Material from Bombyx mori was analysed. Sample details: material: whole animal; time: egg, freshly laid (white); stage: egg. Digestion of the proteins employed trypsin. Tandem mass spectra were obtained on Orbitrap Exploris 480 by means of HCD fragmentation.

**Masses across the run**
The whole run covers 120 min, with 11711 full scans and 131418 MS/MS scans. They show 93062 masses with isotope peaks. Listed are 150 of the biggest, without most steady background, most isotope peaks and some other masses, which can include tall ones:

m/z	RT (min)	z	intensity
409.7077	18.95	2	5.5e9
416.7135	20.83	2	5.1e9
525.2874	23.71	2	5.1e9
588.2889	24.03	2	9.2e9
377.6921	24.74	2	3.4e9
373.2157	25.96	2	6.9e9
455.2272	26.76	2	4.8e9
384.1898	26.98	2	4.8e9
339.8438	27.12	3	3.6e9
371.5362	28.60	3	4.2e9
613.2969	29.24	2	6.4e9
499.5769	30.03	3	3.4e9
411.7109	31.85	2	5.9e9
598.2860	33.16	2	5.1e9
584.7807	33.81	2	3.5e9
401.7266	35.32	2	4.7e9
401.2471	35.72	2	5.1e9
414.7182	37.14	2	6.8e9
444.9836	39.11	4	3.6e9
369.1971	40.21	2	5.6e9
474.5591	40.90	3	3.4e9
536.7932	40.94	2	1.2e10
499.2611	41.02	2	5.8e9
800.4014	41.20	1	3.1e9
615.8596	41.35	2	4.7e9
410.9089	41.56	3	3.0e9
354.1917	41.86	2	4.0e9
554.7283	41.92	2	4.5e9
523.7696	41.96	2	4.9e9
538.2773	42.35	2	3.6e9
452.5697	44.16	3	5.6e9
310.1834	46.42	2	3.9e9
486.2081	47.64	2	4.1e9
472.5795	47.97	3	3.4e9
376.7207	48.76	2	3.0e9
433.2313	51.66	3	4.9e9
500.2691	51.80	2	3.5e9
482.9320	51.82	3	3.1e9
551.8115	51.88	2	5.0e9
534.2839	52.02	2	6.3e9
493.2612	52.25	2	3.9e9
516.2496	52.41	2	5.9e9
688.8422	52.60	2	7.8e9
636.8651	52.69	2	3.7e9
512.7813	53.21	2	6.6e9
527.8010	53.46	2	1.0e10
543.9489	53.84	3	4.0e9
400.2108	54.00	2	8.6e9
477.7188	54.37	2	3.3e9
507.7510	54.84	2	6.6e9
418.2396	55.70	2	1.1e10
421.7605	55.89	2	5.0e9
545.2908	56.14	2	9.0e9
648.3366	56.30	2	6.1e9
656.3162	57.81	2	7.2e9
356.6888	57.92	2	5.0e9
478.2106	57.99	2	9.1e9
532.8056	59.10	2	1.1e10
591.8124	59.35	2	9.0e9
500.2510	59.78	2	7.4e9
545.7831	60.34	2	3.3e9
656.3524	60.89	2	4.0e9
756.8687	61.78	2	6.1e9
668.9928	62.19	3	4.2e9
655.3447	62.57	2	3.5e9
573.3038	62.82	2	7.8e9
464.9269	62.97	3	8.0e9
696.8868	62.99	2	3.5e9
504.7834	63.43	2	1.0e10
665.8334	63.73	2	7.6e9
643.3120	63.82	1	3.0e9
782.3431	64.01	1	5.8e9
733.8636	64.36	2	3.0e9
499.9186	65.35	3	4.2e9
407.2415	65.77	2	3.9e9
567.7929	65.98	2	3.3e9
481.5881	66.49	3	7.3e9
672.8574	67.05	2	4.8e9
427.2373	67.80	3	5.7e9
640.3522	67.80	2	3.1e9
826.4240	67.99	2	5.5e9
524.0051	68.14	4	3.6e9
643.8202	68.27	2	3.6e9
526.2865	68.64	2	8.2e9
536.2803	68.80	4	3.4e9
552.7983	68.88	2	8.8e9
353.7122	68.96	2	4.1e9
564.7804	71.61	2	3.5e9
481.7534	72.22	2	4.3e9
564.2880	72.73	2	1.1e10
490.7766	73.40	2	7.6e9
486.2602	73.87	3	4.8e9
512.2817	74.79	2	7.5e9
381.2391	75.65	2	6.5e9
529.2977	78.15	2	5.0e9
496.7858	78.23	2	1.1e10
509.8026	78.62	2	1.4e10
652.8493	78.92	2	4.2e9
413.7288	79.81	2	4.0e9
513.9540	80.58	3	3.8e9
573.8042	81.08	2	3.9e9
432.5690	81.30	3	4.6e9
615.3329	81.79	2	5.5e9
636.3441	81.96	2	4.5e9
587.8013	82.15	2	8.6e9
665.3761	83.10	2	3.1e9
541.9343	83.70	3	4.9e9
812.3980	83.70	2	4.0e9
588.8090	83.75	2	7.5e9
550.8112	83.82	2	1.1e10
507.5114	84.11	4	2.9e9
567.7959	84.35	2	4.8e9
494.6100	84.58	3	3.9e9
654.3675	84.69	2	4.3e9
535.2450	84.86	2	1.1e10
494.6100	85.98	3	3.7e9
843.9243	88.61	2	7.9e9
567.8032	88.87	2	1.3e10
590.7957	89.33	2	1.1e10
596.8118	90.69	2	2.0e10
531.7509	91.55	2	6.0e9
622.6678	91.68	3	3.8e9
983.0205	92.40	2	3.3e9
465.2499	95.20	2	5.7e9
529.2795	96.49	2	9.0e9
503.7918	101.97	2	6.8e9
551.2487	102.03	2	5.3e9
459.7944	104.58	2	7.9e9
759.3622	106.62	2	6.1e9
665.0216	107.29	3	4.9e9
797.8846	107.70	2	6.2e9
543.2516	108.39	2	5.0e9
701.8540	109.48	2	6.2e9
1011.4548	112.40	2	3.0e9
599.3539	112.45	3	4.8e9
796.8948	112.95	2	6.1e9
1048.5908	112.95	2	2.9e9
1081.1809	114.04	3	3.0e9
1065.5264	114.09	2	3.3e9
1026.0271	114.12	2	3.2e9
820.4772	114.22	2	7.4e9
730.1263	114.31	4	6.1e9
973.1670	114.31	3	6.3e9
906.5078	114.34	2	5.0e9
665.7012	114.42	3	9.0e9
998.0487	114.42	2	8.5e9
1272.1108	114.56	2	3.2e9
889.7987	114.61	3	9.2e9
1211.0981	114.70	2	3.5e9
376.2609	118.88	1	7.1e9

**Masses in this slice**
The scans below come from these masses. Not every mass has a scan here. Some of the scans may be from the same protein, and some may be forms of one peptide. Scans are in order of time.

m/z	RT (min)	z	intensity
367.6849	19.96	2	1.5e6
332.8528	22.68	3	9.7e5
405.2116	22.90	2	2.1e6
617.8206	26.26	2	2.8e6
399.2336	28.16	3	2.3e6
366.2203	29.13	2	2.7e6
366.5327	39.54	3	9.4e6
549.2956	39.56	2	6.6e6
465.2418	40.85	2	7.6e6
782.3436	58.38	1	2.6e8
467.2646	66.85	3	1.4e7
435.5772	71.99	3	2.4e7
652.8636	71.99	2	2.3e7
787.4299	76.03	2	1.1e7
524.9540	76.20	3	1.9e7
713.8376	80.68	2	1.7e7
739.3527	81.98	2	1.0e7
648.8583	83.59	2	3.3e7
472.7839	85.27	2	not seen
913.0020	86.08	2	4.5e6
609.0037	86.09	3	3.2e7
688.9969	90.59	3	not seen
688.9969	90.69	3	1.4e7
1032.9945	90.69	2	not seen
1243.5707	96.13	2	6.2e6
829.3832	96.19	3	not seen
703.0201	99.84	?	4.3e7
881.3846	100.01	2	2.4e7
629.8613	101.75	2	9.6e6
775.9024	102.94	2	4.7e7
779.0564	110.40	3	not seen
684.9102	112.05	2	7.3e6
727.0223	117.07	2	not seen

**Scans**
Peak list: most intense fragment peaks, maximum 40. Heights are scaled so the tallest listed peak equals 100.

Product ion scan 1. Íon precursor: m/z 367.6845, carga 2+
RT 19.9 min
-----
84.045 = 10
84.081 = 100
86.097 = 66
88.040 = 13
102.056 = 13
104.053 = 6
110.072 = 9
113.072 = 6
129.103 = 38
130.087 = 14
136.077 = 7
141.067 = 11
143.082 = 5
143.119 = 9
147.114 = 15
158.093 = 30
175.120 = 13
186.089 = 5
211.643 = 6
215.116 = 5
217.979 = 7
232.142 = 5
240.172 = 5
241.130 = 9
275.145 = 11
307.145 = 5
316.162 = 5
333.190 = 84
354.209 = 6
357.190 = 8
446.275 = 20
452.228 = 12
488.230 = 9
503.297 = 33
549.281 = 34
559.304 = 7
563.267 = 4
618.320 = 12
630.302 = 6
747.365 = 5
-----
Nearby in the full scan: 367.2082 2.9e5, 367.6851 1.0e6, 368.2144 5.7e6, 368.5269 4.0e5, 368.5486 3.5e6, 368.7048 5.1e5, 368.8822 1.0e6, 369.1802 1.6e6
Match: unidentified

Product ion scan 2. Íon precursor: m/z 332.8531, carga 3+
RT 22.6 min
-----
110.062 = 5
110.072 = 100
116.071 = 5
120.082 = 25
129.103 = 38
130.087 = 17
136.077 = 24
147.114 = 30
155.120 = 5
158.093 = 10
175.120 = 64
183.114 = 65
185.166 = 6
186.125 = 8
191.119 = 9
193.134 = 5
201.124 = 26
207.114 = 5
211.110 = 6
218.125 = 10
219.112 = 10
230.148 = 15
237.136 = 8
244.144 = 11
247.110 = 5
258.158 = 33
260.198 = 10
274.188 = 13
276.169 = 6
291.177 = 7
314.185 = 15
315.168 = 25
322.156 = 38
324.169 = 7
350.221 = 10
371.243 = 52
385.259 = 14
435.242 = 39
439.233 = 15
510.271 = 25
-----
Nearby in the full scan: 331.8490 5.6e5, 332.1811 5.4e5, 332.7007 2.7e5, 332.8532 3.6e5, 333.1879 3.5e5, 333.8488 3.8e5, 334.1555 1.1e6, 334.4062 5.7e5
Match: HVLHAYTR
ID confidence: 99%
Could also be: none close
Identified fragments: [(175.120, "y1+"), (276.169, "y2+"), (439.233, "y3+"), (510.271, "y4+"), (324.169, "y5++"), (237.136, "b2+"), (350.221, "b3+"), (244.144, "b4++"), (158.093, "y1-NH3+"), (258.158, "y2-H2O+"), (315.168, "y5-H2O++"), (110.072, "imm. H"), (136.077, "imm. Y")]

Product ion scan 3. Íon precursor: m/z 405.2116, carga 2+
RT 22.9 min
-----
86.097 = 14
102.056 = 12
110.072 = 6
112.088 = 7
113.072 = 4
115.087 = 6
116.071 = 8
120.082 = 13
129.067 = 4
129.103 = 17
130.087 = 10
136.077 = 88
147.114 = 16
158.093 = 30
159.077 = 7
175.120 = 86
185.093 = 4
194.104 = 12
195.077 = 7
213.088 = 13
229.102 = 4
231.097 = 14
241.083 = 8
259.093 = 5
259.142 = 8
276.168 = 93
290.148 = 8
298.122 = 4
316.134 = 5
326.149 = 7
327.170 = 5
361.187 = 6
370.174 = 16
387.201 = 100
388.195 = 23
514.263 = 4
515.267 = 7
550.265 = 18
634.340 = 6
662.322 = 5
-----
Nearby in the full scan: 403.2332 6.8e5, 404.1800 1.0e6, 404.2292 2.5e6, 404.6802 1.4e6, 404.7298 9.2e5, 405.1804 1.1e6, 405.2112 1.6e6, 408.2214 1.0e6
Match: no reliable match

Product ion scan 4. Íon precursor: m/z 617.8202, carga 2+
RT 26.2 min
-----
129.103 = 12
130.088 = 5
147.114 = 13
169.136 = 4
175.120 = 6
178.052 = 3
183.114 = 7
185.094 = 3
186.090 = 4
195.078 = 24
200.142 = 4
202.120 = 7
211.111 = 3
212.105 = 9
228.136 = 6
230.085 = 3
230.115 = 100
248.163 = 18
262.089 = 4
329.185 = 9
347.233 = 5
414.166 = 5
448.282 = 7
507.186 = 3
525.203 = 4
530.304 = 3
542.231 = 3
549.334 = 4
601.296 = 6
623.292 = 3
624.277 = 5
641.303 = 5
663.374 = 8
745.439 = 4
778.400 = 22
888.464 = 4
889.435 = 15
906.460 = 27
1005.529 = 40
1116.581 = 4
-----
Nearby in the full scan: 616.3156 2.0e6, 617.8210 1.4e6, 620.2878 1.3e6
Match: TQVQDNTTVTK
ID confidence: 99%
Could also be: none close
Identified fragments: [(147.114, "y1+"), (248.163, "y2+"), (347.233, "y3+"), (448.282, "y4+"), (549.334, "y5+"), (663.374, "y6+"), (778.400, "y7+"), (906.460, "y8+"), (1005.529, "y9+"), (230.115, "b2+"), (329.185, "b3+"), (129.103, "y1-H2O+"), (130.088, "y1-NH3+"), (889.435, "y8-NH3+"), (212.105, "b2-H2O+"), (202.120, "a2+"), (200.142, "int(QV-CO)"), (228.136, "int(QV)")]

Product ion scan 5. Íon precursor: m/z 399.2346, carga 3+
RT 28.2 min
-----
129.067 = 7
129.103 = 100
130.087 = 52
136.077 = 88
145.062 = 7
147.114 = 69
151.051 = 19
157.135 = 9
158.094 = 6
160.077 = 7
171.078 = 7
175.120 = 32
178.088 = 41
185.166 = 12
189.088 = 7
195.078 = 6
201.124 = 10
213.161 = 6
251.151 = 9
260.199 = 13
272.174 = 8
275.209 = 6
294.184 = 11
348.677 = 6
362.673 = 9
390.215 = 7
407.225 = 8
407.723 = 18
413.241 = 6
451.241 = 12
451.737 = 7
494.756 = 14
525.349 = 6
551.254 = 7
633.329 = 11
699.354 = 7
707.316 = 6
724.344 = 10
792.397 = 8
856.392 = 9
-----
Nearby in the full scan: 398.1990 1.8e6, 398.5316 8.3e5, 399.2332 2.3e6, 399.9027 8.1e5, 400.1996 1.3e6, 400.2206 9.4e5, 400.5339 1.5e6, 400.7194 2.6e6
Match: KNTDQHIVIK
ID confidence: 90%
Could also be: none close
Identified fragments: [(147.114, "y1+"), (260.199, "y2+"), (724.344, "b6+"), (362.673, "b6++"), (129.103, "y1-H2O+"), (130.087, "y1-NH3+"), (707.316, "b6-NH3+")]

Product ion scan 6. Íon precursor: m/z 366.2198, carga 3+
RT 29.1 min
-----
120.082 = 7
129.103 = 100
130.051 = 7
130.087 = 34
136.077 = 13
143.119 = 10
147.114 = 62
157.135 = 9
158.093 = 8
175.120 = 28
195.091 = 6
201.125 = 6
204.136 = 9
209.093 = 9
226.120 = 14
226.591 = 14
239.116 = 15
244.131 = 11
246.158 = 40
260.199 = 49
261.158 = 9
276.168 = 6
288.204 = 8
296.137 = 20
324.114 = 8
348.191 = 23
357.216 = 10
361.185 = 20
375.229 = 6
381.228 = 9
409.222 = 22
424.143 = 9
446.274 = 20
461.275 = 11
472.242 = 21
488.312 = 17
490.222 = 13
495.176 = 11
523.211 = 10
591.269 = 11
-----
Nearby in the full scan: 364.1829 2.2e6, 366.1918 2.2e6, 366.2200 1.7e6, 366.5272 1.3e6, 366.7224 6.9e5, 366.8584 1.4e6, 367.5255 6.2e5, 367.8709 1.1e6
Match: IVNGPQILDK
ID confidence: 45%
Could also be: KHTIHVPHK (10%)
Identified fragments (first sequence): [(147.114, "y1+"), (375.229, "y3+"), (488.312, "y4+"), (357.216, "y6++"), (129.103, "y1-H2O+"), (130.087, "y1-NH3+"), (244.131, "y2-H2O+")]
Another precursor seems to contribute: THGLVTEDAR [z=3] - y1+ 175.120, b2+ 239.116, y2+ 246.158, b3+ 296.137, y3+ 361.185, b4+ 409.222, y4+ 490.222, y5+ 591.269

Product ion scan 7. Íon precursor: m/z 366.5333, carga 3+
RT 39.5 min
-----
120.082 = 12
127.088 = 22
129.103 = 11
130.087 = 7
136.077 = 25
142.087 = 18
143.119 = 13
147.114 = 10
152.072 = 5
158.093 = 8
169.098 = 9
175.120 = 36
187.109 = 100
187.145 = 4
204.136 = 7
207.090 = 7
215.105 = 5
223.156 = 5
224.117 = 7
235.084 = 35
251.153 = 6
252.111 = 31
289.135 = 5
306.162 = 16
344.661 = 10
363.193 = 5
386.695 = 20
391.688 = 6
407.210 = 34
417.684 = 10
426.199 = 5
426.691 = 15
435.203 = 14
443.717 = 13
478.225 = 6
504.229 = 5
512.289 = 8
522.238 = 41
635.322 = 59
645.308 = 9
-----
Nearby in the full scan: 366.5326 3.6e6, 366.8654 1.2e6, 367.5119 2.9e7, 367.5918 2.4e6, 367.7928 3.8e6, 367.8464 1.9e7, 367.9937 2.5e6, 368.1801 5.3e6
Match: AVQLHEC(+57.02)IK
ID confidence: 60%
Could also be: none close
Identified fragments: [(147.114, "y1+"), (129.103, "y1-H2O+"), (130.087, "y1-NH3+"), (143.119, "a2+")]

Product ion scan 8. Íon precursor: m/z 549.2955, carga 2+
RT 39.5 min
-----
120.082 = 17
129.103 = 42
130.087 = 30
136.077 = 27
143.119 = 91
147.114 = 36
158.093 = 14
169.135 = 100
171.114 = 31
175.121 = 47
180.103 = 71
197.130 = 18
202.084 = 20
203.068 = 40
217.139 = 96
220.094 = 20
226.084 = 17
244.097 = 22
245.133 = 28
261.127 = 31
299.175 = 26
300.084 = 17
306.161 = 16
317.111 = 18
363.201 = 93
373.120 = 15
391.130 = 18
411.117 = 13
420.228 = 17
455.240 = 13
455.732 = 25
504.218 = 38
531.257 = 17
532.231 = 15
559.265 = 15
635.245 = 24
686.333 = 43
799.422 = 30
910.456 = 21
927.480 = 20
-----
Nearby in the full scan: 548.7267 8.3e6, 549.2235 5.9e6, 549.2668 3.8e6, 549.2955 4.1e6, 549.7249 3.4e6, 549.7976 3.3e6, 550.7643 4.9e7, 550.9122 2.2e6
Match: AVQLHEC(+57.02)IK
ID confidence: 99%
Could also be: none close
Identified fragments: [(147.114, "y1+"), (420.228, "y3+"), (686.333, "y5+"), (799.422, "y6+"), (927.480, "y7+"), (171.114, "b2+"), (299.175, "b3+"), (129.103, "y1-H2O+"), (130.087, "y1-NH3+"), (531.257, "y4-H2O+"), (910.456, "y7-NH3+"), (455.240, "y7-H2O++"), (455.732, "y7-NH3++"), (143.119, "a2+")]

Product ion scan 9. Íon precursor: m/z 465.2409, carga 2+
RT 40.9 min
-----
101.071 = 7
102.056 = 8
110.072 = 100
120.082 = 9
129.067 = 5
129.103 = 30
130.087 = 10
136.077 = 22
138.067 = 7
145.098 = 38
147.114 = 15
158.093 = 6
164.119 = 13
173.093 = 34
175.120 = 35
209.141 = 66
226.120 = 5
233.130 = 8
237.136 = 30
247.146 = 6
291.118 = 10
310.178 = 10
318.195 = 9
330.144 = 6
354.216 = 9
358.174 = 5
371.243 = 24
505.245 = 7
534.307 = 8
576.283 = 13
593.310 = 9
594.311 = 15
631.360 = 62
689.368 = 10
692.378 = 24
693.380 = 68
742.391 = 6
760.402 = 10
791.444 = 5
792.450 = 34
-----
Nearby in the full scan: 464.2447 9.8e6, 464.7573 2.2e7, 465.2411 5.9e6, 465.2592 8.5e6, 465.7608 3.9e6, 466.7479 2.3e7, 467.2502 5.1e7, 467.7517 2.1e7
Match: AGTNYIYK
ID confidence: 90%
Could also be: none close
Identified fragments: [(147.114, "y1+"), (310.178, "y2+"), (129.067, "b2+"), (129.103, "y1-H2O+"), (130.087, "y1-NH3+"), (101.071, "a2+"), (136.077, "imm. Y")]

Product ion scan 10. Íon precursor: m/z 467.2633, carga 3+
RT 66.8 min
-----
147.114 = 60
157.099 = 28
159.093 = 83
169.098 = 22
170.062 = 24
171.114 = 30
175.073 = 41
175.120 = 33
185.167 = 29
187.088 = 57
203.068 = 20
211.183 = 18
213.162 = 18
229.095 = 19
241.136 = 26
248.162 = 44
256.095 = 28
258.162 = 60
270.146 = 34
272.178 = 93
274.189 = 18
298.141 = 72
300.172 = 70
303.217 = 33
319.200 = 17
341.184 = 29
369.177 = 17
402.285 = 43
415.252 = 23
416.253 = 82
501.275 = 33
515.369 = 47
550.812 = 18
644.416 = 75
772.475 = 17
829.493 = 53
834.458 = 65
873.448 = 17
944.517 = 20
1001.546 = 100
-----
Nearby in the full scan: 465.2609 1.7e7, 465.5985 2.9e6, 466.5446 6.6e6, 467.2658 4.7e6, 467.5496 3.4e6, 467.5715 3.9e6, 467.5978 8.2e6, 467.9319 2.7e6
Match: not identified

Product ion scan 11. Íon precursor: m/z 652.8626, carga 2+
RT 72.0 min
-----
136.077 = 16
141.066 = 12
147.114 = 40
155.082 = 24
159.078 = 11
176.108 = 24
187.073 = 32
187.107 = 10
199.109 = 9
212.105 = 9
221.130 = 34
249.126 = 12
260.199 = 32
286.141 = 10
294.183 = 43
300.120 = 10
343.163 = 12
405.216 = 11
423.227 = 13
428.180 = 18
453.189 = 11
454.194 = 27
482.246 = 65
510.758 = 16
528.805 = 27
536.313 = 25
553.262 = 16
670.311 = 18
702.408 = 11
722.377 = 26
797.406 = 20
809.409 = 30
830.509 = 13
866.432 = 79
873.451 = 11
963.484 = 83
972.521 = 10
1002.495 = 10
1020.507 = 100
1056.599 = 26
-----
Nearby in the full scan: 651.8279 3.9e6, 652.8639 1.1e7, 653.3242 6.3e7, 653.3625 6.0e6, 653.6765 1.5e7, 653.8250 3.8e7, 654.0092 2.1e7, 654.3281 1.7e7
Match: FTPEKDVLDLK
ID confidence: 99%
Could also be: none close
Identified fragments: [(147.114, "y1+"), (260.199, "y2+"), (702.408, "y6+"), (830.509, "y7+"), (1056.599, "y9+"), (528.805, "y9++"), (249.126, "b2+"), (221.130, "a2+")]

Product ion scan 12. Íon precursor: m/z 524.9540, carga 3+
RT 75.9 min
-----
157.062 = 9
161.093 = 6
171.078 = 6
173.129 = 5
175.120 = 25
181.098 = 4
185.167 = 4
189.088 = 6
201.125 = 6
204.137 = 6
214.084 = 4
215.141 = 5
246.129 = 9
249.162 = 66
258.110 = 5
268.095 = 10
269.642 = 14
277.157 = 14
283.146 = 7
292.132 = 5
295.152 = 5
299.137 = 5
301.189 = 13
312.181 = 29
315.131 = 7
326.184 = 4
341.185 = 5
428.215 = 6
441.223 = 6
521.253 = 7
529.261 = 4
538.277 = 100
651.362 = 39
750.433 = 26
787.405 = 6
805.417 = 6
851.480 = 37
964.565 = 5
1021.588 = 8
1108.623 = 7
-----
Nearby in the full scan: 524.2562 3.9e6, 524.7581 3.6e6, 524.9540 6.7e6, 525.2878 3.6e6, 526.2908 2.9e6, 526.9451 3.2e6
Match: YLTSSGLTVLPEHR
ID confidence: 99%
Could also be: none close
Identified fragments: [(175.120, "y1+"), (312.181, "y2+"), (441.223, "y3+"), (538.277, "y4+"), (269.642, "y4++"), (651.362, "y5+"), (326.184, "y5++"), (750.433, "y6+"), (851.480, "y7+"), (964.565, "y8+"), (1021.588, "y9+"), (1108.623, "y10+"), (277.157, "b2+"), (295.152, "y2-NH3+"), (521.253, "y4-NH3+"), (805.417, "b8-H2O+"), (249.162, "a2+"), (161.093, "int(TS-CO)"), (171.078, "int(TS-H2O)"), (173.129, "int(TV-CO)"), (189.088, "int(TS)"), (201.125, "int(TV)"), (215.141, "int(LT)")]

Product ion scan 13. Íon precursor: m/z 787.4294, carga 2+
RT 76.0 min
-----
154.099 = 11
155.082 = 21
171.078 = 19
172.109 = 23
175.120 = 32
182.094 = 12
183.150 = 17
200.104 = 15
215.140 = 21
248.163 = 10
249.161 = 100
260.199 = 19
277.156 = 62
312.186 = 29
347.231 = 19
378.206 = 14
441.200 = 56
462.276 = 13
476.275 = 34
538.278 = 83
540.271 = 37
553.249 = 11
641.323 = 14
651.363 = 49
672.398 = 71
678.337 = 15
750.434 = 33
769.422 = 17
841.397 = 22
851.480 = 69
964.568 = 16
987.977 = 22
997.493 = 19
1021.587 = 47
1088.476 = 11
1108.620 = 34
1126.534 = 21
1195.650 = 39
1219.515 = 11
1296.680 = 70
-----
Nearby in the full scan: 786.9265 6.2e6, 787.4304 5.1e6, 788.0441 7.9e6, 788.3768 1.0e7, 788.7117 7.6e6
Match: YLTSSGLTVLPEHR picked at isotope +1
ID confidence: 99%
Could also be: none close
Identified fragments: [(175.120, "y1+"), (538.278, "y4+"), (651.363, "y5+"), (750.434, "y6+"), (851.480, "y7+"), (964.568, "y8+"), (1021.587, "y9+"), (1108.620, "y10+"), (1195.650, "y11+"), (277.156, "b2+"), (378.206, "b3+"), (249.161, "a2+"), (215.140, "int(LT)")]

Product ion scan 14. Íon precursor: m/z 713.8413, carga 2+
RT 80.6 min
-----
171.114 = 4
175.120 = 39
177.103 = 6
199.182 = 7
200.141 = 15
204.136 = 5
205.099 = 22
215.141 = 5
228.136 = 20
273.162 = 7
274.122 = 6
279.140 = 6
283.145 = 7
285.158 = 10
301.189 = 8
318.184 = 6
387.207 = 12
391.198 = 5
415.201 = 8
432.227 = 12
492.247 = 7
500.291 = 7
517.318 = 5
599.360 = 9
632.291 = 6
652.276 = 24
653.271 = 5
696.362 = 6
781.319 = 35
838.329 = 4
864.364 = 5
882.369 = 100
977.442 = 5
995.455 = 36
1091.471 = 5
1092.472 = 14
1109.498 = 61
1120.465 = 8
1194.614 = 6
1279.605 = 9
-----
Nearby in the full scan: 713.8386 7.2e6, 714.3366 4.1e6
Match: FGINLTEC(+57.02)TTDR
ID confidence: 99%
Could also be: none close
Identified fragments: [(175.120, "y1+"), (391.198, "y3+"), (492.247, "y4+"), (652.276, "y5+"), (781.319, "y6+"), (882.369, "y7+"), (995.455, "y8+"), (1109.498, "y9+"), (1279.605, "y11+"), (205.099, "b2+"), (318.184, "b3+"), (432.227, "b4+"), (864.364, "y7-H2O+"), (977.442, "y8-H2O+"), (1092.472, "y9-NH3+"), (415.201, "b4-NH3+"), (177.103, "a2+"), (171.114, "int(GI)"), (200.141, "int(IN-CO)"), (215.141, "int(LT)"), (228.136, "int(IN)"), (285.158, "int(GIN)")]

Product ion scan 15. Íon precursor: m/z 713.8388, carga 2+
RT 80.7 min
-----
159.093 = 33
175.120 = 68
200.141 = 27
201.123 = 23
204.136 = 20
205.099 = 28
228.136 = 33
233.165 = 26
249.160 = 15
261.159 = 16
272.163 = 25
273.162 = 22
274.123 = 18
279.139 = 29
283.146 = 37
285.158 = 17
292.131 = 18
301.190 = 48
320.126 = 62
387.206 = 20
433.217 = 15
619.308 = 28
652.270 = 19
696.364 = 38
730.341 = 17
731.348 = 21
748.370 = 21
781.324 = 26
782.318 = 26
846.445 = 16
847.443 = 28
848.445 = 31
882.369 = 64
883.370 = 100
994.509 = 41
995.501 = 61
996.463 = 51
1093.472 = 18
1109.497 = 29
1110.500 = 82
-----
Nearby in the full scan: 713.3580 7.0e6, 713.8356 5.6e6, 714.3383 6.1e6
The same precursor as scan 14 and at about the same time. Shared peaks include scan 14's b2+, y1+, y6+, y7+ and y9+.
Match: FGINLTEC(+57.02)TTDR
ID confidence: 99%
Could also be: none close
Identified fragments: [(175.120, "y1+"), (781.324, "y6+"), (882.369, "y7+"), (1109.497, "y9+"), (205.099, "b2+")]

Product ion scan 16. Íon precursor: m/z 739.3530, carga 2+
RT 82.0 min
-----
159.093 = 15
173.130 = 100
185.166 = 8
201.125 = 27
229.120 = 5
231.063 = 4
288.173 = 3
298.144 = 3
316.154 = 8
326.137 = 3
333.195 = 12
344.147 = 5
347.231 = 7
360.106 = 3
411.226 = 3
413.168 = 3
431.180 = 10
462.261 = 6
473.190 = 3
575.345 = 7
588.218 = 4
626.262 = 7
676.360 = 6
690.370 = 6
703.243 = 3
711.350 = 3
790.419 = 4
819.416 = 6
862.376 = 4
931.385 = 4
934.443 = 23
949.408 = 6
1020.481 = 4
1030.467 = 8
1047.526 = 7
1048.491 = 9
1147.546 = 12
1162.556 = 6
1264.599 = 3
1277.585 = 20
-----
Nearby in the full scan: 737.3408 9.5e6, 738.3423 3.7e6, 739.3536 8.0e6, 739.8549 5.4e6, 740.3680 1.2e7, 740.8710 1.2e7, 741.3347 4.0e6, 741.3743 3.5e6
Match: SIDDIDEDLDTVK
ID confidence: 99%
Could also be: none close
Identified fragments: [(347.231, "y3+"), (462.261, "y4+"), (575.345, "y5+"), (690.370, "y6+"), (819.416, "y7+"), (934.443, "y8+"), (1047.526, "y9+"), (1162.556, "y10+"), (1277.585, "y11+"), (201.125, "b2+"), (316.154, "b3+"), (431.180, "b4+"), (298.144, "b3-H2O+"), (413.168, "b4-H2O+"), (173.130, "a2+"), (229.120, "int(ID)"), (231.063, "int(DD)"), (344.147, "int(IDD)"), (360.106, "int(DED)"), (473.190, "int(DIDE)")]

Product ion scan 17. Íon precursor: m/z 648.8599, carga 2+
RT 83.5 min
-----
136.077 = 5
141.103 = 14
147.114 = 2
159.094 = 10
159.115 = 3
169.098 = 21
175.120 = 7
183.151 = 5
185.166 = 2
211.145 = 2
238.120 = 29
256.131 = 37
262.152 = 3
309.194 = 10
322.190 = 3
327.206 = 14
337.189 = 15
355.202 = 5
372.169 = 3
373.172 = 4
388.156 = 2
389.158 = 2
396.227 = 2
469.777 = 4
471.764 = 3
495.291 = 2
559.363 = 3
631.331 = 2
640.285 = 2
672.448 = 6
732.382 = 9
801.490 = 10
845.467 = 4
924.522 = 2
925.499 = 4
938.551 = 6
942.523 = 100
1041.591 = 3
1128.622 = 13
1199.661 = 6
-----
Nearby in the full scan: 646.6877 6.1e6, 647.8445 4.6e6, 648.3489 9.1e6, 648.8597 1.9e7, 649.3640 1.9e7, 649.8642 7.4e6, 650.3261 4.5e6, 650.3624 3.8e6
Match: PASVPIGQVWSR
ID confidence: 99%
Could also be: none close
Identified fragments: [(175.120, "y1+"), (262.152, "y2+"), (732.382, "y6+"), (845.467, "y7+"), (942.523, "y8+"), (471.764, "y8++"), (1041.591, "y9+"), (1128.622, "y10+"), (1199.661, "y11+"), (169.098, "b2+"), (256.131, "b3+"), (355.202, "b4+"), (925.499, "y8-NH3+"), (238.120, "b3-H2O+"), (337.189, "b4-H2O+"), (141.103, "a2+"), (327.206, "a4+"), (183.151, "int(PI-CO)"), (211.145, "int(PI)"), (396.227, "int(PIGQ)"), (159.094, "imm. W")]

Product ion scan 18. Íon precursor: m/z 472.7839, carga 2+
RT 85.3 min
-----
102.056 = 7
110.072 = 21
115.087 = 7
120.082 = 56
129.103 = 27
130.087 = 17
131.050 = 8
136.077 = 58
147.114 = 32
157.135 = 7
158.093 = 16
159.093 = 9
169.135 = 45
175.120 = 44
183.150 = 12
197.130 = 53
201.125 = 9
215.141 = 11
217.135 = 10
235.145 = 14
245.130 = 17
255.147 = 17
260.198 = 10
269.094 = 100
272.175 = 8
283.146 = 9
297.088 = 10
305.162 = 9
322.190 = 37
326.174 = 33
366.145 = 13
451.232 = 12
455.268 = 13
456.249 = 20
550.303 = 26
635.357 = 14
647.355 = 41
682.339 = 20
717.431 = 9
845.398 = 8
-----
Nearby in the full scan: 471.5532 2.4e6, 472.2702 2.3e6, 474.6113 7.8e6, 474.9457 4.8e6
Match: ELDAAALLK picked at isotope +1
ID confidence: 30%
Could also be: none close
Identified fragments: [(147.114, "y1+"), (260.198, "y2+"), (129.103, "y1-H2O+"), (130.087, "y1-NH3+"), (102.056, "a1+"), (215.141, "a2+")]

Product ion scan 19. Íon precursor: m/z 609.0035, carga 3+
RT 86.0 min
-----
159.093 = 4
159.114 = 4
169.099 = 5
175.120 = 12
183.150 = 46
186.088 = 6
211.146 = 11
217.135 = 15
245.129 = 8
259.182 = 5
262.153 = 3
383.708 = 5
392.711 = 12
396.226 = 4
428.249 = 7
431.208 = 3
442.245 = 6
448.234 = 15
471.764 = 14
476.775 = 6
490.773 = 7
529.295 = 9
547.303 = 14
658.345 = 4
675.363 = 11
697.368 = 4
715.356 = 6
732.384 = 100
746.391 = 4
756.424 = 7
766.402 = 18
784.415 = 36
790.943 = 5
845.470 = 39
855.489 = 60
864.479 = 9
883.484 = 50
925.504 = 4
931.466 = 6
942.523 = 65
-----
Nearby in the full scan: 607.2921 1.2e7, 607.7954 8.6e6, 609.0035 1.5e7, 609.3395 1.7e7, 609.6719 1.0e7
Relative to scan 17, the neutral mass is about 528.28 Da heavier. Shared peaks include that scan's y1+, y2+, y6+, y7+, y8+ and y8++. Shifted by that mass: scan 17's b3+ to 784.415 (b7+ here), b4+ to 883.484 (b8+ here).
Match: PFQRPASVPIGQVWSR
ID confidence: 99%
Could also be: none close
Identified fragments: [(175.120, "y1+"), (262.153, "y2+"), (448.234, "y3+"), (547.303, "y4+"), (675.363, "y5+"), (732.384, "y6+"), (845.470, "y7+"), (942.523, "y8+"), (471.764, "y8++"), (790.943, "y14++"), (864.479, "y15++"), (245.129, "b2+"), (529.295, "b4+"), (784.415, "b7+"), (392.711, "b7++"), (883.484, "b8+"), (442.245, "b8++"), (490.773, "b9++"), (431.208, "y3-NH3+"), (715.356, "y6-NH3+"), (925.504, "y8-NH3+"), (766.402, "b7-H2O+"), (383.708, "b7-H2O++"), (217.135, "a2+"), (756.424, "a7+"), (855.489, "a8+"), (169.099, "int(PA)"), (183.150, "int(PI-CO)"), (186.088, "int(GQ)"), (211.146, "int(PI)"), (396.226, "int(PIGQ)"), (159.093, "imm. W")]

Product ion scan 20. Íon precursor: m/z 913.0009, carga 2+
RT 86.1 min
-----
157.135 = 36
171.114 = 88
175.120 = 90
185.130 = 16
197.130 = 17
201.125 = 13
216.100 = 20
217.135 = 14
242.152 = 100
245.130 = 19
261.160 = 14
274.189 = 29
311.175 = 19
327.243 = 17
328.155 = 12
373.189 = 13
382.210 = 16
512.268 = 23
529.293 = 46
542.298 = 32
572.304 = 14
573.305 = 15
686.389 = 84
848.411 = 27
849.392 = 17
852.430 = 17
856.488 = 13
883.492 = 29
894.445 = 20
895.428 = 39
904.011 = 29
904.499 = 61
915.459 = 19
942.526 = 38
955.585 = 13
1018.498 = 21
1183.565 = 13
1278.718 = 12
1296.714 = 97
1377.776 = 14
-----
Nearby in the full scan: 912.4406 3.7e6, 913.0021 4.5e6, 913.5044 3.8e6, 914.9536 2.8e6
The same neutral mass as scan 19, in a different charge state and at about the same time. Recurring here: that scan's b2+, b4+, b8+, y1+ and y8+.
Match: PFQRPASVPIGQVWSR
ID confidence: 90%
Could also be: none close
Identified fragments: [(175.120, "y1+"), (942.526, "y8+"), (1296.714, "y12+"), (245.130, "b2+"), (373.189, "b3+"), (529.293, "b4+"), (883.492, "b8+"), (1278.718, "b12+"), (1377.776, "b13+"), (512.268, "b4-NH3+"), (217.135, "a2+"), (904.011, "p-H2O++"), (904.499, "p-NH3++")]

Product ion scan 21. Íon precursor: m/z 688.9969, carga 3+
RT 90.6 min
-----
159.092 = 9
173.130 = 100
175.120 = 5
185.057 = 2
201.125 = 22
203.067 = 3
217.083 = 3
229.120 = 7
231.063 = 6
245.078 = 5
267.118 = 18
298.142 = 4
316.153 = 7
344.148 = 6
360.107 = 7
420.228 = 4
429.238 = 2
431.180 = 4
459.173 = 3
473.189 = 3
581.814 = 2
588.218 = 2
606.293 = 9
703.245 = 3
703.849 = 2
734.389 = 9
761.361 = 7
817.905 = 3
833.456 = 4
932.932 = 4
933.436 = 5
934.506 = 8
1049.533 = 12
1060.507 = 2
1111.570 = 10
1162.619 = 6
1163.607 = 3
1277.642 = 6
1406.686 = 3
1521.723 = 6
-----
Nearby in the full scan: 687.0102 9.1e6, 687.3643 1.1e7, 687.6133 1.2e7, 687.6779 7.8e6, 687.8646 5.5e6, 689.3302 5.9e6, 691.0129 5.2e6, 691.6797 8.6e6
Compared with scan 16, the neutral mass is about 587.28 Da heavier. The peaks in common include that scan's b2+, b3+ and b4+. Moved by the same mass: scan 16's y3+ to 934.506 (y8+ here), y4+ to 1049.533 (y9+ here), y5+ to 1162.619 (y10+ here), y6+ to 1277.642 (y11+ here), y7+ to 1406.686 (y12+ here).
Match: SIDDIDEDLDTVKGESWK
ID confidence: 99%
Could also be: none close
Identified fragments: [(420.228, "y3+"), (606.293, "y5+"), (734.389, "y6+"), (833.456, "y7+"), (934.506, "y8+"), (1049.533, "y9+"), (1162.619, "y10+"), (581.814, "y10++"), (1277.642, "y11+"), (1406.686, "y12+"), (703.849, "y12++"), (1521.723, "y13+"), (761.361, "y13++"), (817.905, "y14++"), (932.932, "y16++"), (201.125, "b2+"), (316.153, "b3+"), (431.180, "b4+"), (298.142, "b3-H2O+"), (173.130, "a2+"), (203.067, "int(DD-CO)"), (217.083, "int(DT)"), (229.120, "int(ID)"), (231.063, "int(DD)"), (245.078, "int(DE)"), (344.148, "int(IDD)"), (360.107, "int(DED)"), (429.238, "int(LDTV)"), (459.173, "int(DDID)"), (473.189, "int(DIDE)"), (159.092, "imm. W"), (933.436, "y16++ isotope")]

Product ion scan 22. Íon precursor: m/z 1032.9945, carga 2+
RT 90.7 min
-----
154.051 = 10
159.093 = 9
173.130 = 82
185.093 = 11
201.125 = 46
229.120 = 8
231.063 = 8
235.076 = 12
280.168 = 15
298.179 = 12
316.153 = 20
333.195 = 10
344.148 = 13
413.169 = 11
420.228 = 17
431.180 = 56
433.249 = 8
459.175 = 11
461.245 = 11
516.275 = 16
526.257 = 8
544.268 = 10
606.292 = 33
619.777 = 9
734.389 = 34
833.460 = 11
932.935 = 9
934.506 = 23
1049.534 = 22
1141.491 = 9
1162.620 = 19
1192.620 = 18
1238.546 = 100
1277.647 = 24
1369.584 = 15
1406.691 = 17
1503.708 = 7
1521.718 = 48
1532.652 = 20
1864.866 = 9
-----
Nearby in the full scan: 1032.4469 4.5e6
Same neutral mass as scan 21, in a different charge state and at about the same time. Shared peaks include scan 21's y7+, y8+, y9+, y10+, y11+, y12+, y13+ and y16++.
Match: SIDDIDEDLDTVKGESWK
ID confidence: 99%
Could also be: none close
Identified fragments: [(333.195, "y2+"), (420.228, "y3+"), (606.292, "y5+"), (734.389, "y6+"), (833.460, "y7+"), (934.506, "y8+"), (1049.534, "y9+"), (1162.620, "y10+"), (1277.647, "y11+"), (1406.691, "y12+"), (1521.718, "y13+"), (1864.866, "y16+"), (932.935, "y16++"), (201.125, "b2+"), (316.153, "b3+"), (431.180, "b4+"), (544.268, "b5+"), (1503.708, "y13-H2O+"), (413.169, "b4-H2O+"), (526.257, "b5-H2O+"), (173.130, "a2+"), (229.120, "int(ID)"), (231.063, "int(DD)"), (344.148, "int(IDD)"), (459.175, "int(DDID)"), (159.093, "imm. W")]
Another precursor seems to contribute: SM(+15.99)PSIYMPPEEMYSETR [z=2] - b2+ 235.076, y9+ 1141.491, y10+ 1238.546, y11+ 1369.584, y12+ 1532.652

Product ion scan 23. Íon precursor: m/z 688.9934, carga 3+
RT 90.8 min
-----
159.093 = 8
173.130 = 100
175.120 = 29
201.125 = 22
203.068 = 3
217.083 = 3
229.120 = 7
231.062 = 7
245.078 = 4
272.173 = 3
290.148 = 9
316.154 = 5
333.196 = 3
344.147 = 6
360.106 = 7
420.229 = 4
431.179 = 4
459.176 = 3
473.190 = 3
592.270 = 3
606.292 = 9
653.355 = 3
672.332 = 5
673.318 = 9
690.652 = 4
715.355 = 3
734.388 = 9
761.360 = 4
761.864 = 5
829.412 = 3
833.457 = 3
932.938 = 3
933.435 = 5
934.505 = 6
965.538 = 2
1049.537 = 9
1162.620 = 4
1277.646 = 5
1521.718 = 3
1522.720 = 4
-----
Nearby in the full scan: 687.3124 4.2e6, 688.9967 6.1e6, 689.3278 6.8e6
Same precursor as scan 21 and at about the same time. Recurring here: that scan's y7+, y8+, y9+, y10+, y11+, y13+, y13++ and y16++.
Match: SIDDIDEDLDTVKGESWK
ID confidence: 99%
Could also be: none close
Identified fragments: [(333.196, "y2+"), (420.229, "y3+"), (606.292, "y5+"), (734.388, "y6+"), (833.457, "y7+"), (934.505, "y8+"), (1049.537, "y9+"), (1162.620, "y10+"), (1277.646, "y11+"), (1521.718, "y13+"), (761.360, "y13++"), (932.938, "y16++"), (201.125, "b2+"), (316.154, "b3+"), (431.179, "b4+"), (173.130, "a2+"), (203.068, "int(DD-CO)"), (217.083, "int(DT)"), (229.120, "int(ID)"), (231.062, "int(DD)"), (245.078, "int(DE)"), (344.147, "int(IDD)"), (360.106, "int(DED)"), (459.176, "int(DDID)"), (473.190, "int(DIDE)"), (159.093, "imm. W"), (761.864, "y13++ isotope"), (933.435, "y16++ isotope"), (1522.720, "y13+ isotope")]

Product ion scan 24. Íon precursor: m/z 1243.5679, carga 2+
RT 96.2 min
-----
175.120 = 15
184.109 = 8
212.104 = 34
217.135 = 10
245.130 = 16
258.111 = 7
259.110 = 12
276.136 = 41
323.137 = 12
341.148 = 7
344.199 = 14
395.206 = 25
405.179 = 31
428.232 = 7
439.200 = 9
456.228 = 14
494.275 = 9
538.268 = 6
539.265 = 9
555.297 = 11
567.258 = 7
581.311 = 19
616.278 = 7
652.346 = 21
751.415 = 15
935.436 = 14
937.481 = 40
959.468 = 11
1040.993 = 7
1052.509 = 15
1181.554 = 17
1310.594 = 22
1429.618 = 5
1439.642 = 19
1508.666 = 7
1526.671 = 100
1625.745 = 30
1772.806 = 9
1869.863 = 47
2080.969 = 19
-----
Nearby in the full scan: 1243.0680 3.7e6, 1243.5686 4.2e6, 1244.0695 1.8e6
Match: FQEPNPFVSEQ(+0.98)EDGEVASVGYR picked at isotope +1
ID confidence: 90%
Could also be: none close
Identified fragments: [(175.120, "y1+"), (395.206, "y3+"), (494.275, "y4+"), (581.311, "y5+"), (652.346, "y6+"), (751.415, "y7+"), (937.481, "y9+"), (1052.509, "y10+"), (1181.554, "y11+"), (1310.594, "y12+"), (1439.642, "y13+"), (1526.671, "y14+"), (1625.745, "y15+"), (1772.806, "y16+"), (1869.863, "y17+"), (935.436, "y17++"), (2080.969, "y19+"), (1040.993, "y19++"), (276.136, "b2+"), (405.179, "b3+"), (616.278, "b5+"), (959.468, "b8+"), (1508.666, "y14-H2O+"), (259.110, "b2-NH3+"), (184.109, "int(PN-CO)"), (212.104, "int(PN)"), (217.135, "int(PF-CO)"), (245.130, "int(PF)"), (258.111, "int(QE)"), (323.137, "int(EPN-H2O)"), (341.148, "int(EPN)"), (344.199, "int(PFV)"), (456.228, "int(PNPF)"), (555.297, "int(PNPFV)")]

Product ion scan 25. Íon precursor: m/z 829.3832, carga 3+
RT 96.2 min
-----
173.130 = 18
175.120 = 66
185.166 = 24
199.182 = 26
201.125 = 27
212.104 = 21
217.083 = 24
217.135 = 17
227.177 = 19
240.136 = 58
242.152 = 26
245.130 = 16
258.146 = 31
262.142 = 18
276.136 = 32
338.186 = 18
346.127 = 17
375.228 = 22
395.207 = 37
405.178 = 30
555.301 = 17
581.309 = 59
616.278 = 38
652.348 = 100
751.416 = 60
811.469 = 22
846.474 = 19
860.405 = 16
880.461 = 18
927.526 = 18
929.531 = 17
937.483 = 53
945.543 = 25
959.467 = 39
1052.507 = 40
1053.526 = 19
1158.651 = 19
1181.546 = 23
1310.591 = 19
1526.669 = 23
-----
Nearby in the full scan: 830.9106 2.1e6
Match: FQEPNPFVSEQ(+0.98)EDGEVASVGYR picked at isotope +1
ID confidence: 90%
Could also be: none close
Identified fragments: [(175.120, "y1+"), (338.186, "y2+"), (395.207, "y3+"), (581.309, "y5+"), (652.348, "y6+"), (751.416, "y7+"), (880.461, "y8+"), (937.483, "y9+"), (1052.507, "y10+"), (1181.546, "y11+"), (1310.591, "y12+"), (1526.669, "y14+"), (276.136, "b2+"), (405.178, "b3+"), (616.278, "b5+"), (860.405, "b7+"), (959.467, "b8+"), (212.104, "int(PN)"), (217.083, "int(SE)"), (217.135, "int(PF-CO)"), (240.136, "int(VAS-H2O)"), (245.130, "int(PF)"), (258.146, "int(VAS)"), (346.127, "int(SEQ(+0.98))"), (555.301, "int(PNPFV)")]

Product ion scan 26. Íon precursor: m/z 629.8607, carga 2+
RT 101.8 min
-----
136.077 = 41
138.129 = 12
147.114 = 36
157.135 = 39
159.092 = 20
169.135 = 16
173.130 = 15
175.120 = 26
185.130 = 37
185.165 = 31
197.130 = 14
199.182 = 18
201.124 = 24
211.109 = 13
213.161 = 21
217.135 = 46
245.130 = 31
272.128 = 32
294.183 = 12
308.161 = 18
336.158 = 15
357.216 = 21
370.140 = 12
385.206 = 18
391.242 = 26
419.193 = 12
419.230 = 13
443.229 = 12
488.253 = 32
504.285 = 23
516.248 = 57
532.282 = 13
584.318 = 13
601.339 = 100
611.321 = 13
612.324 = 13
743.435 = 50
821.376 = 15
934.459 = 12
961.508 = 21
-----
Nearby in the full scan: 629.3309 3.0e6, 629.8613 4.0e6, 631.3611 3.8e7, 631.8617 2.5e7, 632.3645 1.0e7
Match: ALLSMPVLSEAK
ID confidence: 90%
Could also be: none close
Identified fragments: [(147.114, "y1+"), (743.435, "y7+"), (961.508, "y9+"), (185.130, "b2+"), (201.124, "y2-NH3+"), (157.135, "a2+")]

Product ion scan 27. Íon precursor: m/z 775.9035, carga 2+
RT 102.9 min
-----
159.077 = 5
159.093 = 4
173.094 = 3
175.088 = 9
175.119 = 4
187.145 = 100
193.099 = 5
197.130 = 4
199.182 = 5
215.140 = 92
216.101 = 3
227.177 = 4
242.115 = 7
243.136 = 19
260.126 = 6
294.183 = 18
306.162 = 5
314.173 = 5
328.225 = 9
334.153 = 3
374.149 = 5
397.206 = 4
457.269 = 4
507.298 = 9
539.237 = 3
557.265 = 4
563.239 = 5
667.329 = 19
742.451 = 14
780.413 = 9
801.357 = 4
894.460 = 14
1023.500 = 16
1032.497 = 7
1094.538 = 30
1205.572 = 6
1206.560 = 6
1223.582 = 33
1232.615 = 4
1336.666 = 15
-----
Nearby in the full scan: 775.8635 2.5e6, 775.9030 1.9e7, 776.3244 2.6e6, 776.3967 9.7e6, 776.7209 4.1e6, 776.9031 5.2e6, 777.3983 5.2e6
Match: TLIEAENLC(+57.02)NVFK
ID confidence: 99%
Could also be: none close
Identified fragments: [(294.183, "y2+"), (507.298, "y4+"), (667.329, "y5+"), (780.413, "y6+"), (894.460, "y7+"), (1023.500, "y8+"), (1094.538, "y9+"), (1223.582, "y10+"), (1336.666, "y11+"), (215.140, "b2+"), (328.225, "b3+"), (457.269, "b4+"), (1205.572, "y10-H2O+"), (1206.560, "y10-NH3+"), (197.130, "b2-H2O+"), (187.145, "a2+"), (199.182, "int(LI-CO)"), (227.177, "int(LI)"), (243.136, "int(IE)"), (314.173, "int(IEA)"), (374.149, "int(C(+57.02)NV)")]

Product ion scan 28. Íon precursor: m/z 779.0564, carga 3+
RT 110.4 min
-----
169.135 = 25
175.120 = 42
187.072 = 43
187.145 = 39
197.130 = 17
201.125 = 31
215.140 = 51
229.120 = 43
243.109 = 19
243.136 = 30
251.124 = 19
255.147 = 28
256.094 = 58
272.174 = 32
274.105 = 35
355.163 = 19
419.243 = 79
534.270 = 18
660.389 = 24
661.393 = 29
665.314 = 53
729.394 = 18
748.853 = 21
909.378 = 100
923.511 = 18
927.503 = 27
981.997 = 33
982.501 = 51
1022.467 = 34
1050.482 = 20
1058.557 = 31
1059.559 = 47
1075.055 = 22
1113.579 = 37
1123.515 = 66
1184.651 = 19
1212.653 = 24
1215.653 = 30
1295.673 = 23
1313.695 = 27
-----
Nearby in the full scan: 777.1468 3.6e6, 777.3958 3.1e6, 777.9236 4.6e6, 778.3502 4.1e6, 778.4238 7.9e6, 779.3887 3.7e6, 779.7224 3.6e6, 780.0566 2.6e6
Match: DASVTVRPTWVTIEDMDFPR
ID confidence: 99%
Could also be: none close
Identified fragments: [(175.120, "y1+"), (272.174, "y2+"), (419.243, "y3+"), (534.270, "y4+"), (665.314, "y5+"), (909.378, "y7+"), (1022.467, "y8+"), (1123.515, "y9+"), (981.997, "y16++"), (1075.055, "y18++"), (187.072, "b2+"), (274.105, "b3+"), (729.394, "b7+"), (927.503, "b9+"), (1113.579, "b10+"), (1212.653, "b11+"), (1313.695, "b12+"), (255.147, "y2-NH3+"), (256.094, "b3-H2O+"), (355.163, "b4-H2O+"), (1295.673, "b12-H2O+"), (1184.651, "a11+"), (187.145, "int(TI-CO)"), (197.130, "int(TI-H2O)"), (201.125, "int(VT)"), (215.140, "int(TI)"), (243.136, "int(IE)"), (982.501, "y16++ isotope")]

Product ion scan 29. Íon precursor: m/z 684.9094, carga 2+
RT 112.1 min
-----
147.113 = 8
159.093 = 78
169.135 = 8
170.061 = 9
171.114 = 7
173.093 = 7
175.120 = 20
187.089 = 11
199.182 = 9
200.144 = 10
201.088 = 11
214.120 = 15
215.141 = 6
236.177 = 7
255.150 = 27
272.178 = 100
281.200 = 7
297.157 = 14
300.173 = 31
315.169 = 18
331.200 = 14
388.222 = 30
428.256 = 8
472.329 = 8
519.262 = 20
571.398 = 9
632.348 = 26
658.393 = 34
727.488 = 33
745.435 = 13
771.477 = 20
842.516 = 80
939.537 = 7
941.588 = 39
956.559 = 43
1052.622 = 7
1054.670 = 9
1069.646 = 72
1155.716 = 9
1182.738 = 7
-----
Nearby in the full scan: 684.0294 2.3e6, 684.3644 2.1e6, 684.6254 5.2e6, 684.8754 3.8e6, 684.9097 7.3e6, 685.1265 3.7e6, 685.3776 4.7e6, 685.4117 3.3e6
Match: WILNN(+0.98)GVVLIAR
ID confidence: 99%
Could also be: none close
Identified fragments: [(175.120, "y1+"), (472.329, "y4+"), (571.398, "y5+"), (727.488, "y7+"), (842.516, "y8+"), (956.559, "y9+"), (1069.646, "y10+"), (1182.738, "y11+"), (300.173, "b2+"), (939.537, "y9-NH3+"), (1052.622, "y10-NH3+"), (272.178, "a2+"), (159.093, "imm. W")]

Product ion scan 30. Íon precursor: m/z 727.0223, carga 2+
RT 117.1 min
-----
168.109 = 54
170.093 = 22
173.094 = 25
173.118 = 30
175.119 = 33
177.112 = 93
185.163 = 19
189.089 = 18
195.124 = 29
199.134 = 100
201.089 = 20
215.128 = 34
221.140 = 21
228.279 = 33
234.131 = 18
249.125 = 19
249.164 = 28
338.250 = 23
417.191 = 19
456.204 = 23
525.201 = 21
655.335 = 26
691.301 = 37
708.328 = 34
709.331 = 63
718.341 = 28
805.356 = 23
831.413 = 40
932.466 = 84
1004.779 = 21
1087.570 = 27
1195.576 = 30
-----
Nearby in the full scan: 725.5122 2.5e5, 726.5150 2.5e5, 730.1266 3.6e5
Match: not identified

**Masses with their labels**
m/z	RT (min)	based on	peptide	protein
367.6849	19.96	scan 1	no label	-
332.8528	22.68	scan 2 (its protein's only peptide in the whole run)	HVLHAYTR	Exocyst complex component 2 (A0A8R2M124) (rests on one peptide)
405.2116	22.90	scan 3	no label	-
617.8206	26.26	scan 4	TQVQDNTTVTK	Translation initiation factor eIF2B subunit epsilon (A0A8R1WKI1)
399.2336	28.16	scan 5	KNTDQHIVIK	MD-2-related lipid-recognition protein 1 (Q1HPS1)
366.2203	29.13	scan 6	IVNGPQILDK (only a guess)	-
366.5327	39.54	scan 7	AVQLHEC(+57.02)IK (uncertain)	MD-2-related lipid-recognition protein 1 (Q1HPS1), if the peptide is right
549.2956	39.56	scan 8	AVQLHEC(+57.02)IK	MD-2-related lipid-recognition protein 1 (Q1HPS1)
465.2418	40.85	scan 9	AGTNYIYK	MD-2-related lipid-recognition protein 1 (Q1HPS1)
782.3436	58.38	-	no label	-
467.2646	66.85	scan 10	no label	-
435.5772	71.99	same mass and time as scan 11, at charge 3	FTPEKDVLDLK	MD-2-related lipid-recognition protein 1 (Q1HPS1)
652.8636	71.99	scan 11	FTPEKDVLDLK	MD-2-related lipid-recognition protein 1 (Q1HPS1)
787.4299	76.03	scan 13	YLTSSGLTVLPEHR picked at isotope +1	N-acetyltransferase domain-containing protein (A0A8R2HT13)
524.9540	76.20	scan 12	YLTSSGLTVLPEHR	N-acetyltransferase domain-containing protein (A0A8R2HT13)
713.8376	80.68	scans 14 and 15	FGINLTEC(+57.02)TTDR	N-acetyltransferase domain-containing protein (A0A8R2HT13)
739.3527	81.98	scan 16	SIDDIDEDLDTVK	N-acetyltransferase domain-containing protein (A0A8R2HT13)
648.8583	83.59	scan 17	PASVPIGQVWSR	N-acetyltransferase domain-containing protein (A0A8R2HT13)
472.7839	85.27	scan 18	ELDAAALLK picked at isotope +1 (only a guess)	Translation initiation factor eIF2B subunit epsilon (A0A8R1WKI1), if the peptide is right
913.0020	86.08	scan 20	PFQRPASVPIGQVWSR	N-acetyltransferase domain-containing protein (A0A8R2HT13)
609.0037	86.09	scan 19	PFQRPASVPIGQVWSR	N-acetyltransferase domain-containing protein (A0A8R2HT13)
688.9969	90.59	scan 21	SIDDIDEDLDTVKGESWK	N-acetyltransferase domain-containing protein (A0A8R2HT13)
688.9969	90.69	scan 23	SIDDIDEDLDTVKGESWK	N-acetyltransferase domain-containing protein (A0A8R2HT13)
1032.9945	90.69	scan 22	SIDDIDEDLDTVKGESWK	N-acetyltransferase domain-containing protein (A0A8R2HT13)
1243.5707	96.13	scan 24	FQEPNPFVSEQ(+0.98)EDGEVASVGYR picked at isotope +1	eIF3-S7
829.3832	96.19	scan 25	FQEPNPFVSEQ(+0.98)EDGEVASVGYR picked at isotope +1	eIF3-S7
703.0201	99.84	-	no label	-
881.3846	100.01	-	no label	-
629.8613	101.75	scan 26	ALLSMPVLSEAK	Translation initiation factor eIF2B subunit epsilon (A0A8R1WKI1)
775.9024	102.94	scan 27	TLIEAENLC(+57.02)NVFK	N-acetyltransferase domain-containing protein (A0A8R2HT13)
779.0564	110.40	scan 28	DASVTVRPTWVTIEDMDFPR	eIF3-S7
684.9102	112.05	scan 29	WILNN(+0.98)GVVLIAR	eIF3-S7
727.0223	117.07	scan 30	no label	-

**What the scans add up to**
- Scans 4 and 26: 2 peptides of Translation initiation factor eIF2B subunit epsilon (A0A8R1WKI1). These scans cover residues 336-346 and 530-541 of its 645 residues. Scan 18 may belong here too.
- Scans 5, 8, 9 and 11: 4 peptides of MD-2-related lipid-recognition protein 1 (732993, Q1HPS1). These scans cover residues 35-43, 50-70 and 110-117 of its 154 residues. Scan 7 may belong here too.
- Scans 12, 13, 14, 15, 16, 17, 19, 20, 21, 22, 23 and 27: 7 peptides of N-acetyltransferase domain-containing protein (101737875, A0A8R2HT13). These scans cover residues 9-24, 117-134, 139-151, 158-171 and 227-238 of its 250 residues.
- Scans 24, 25, 28 and 29: 3 peptides of Eukaryotic translation initiation factor 3 subunit D (eIF3-S7, Q0ZB77). These scans cover residues 151-170, 331-352 and 356-367 of its 549 residues.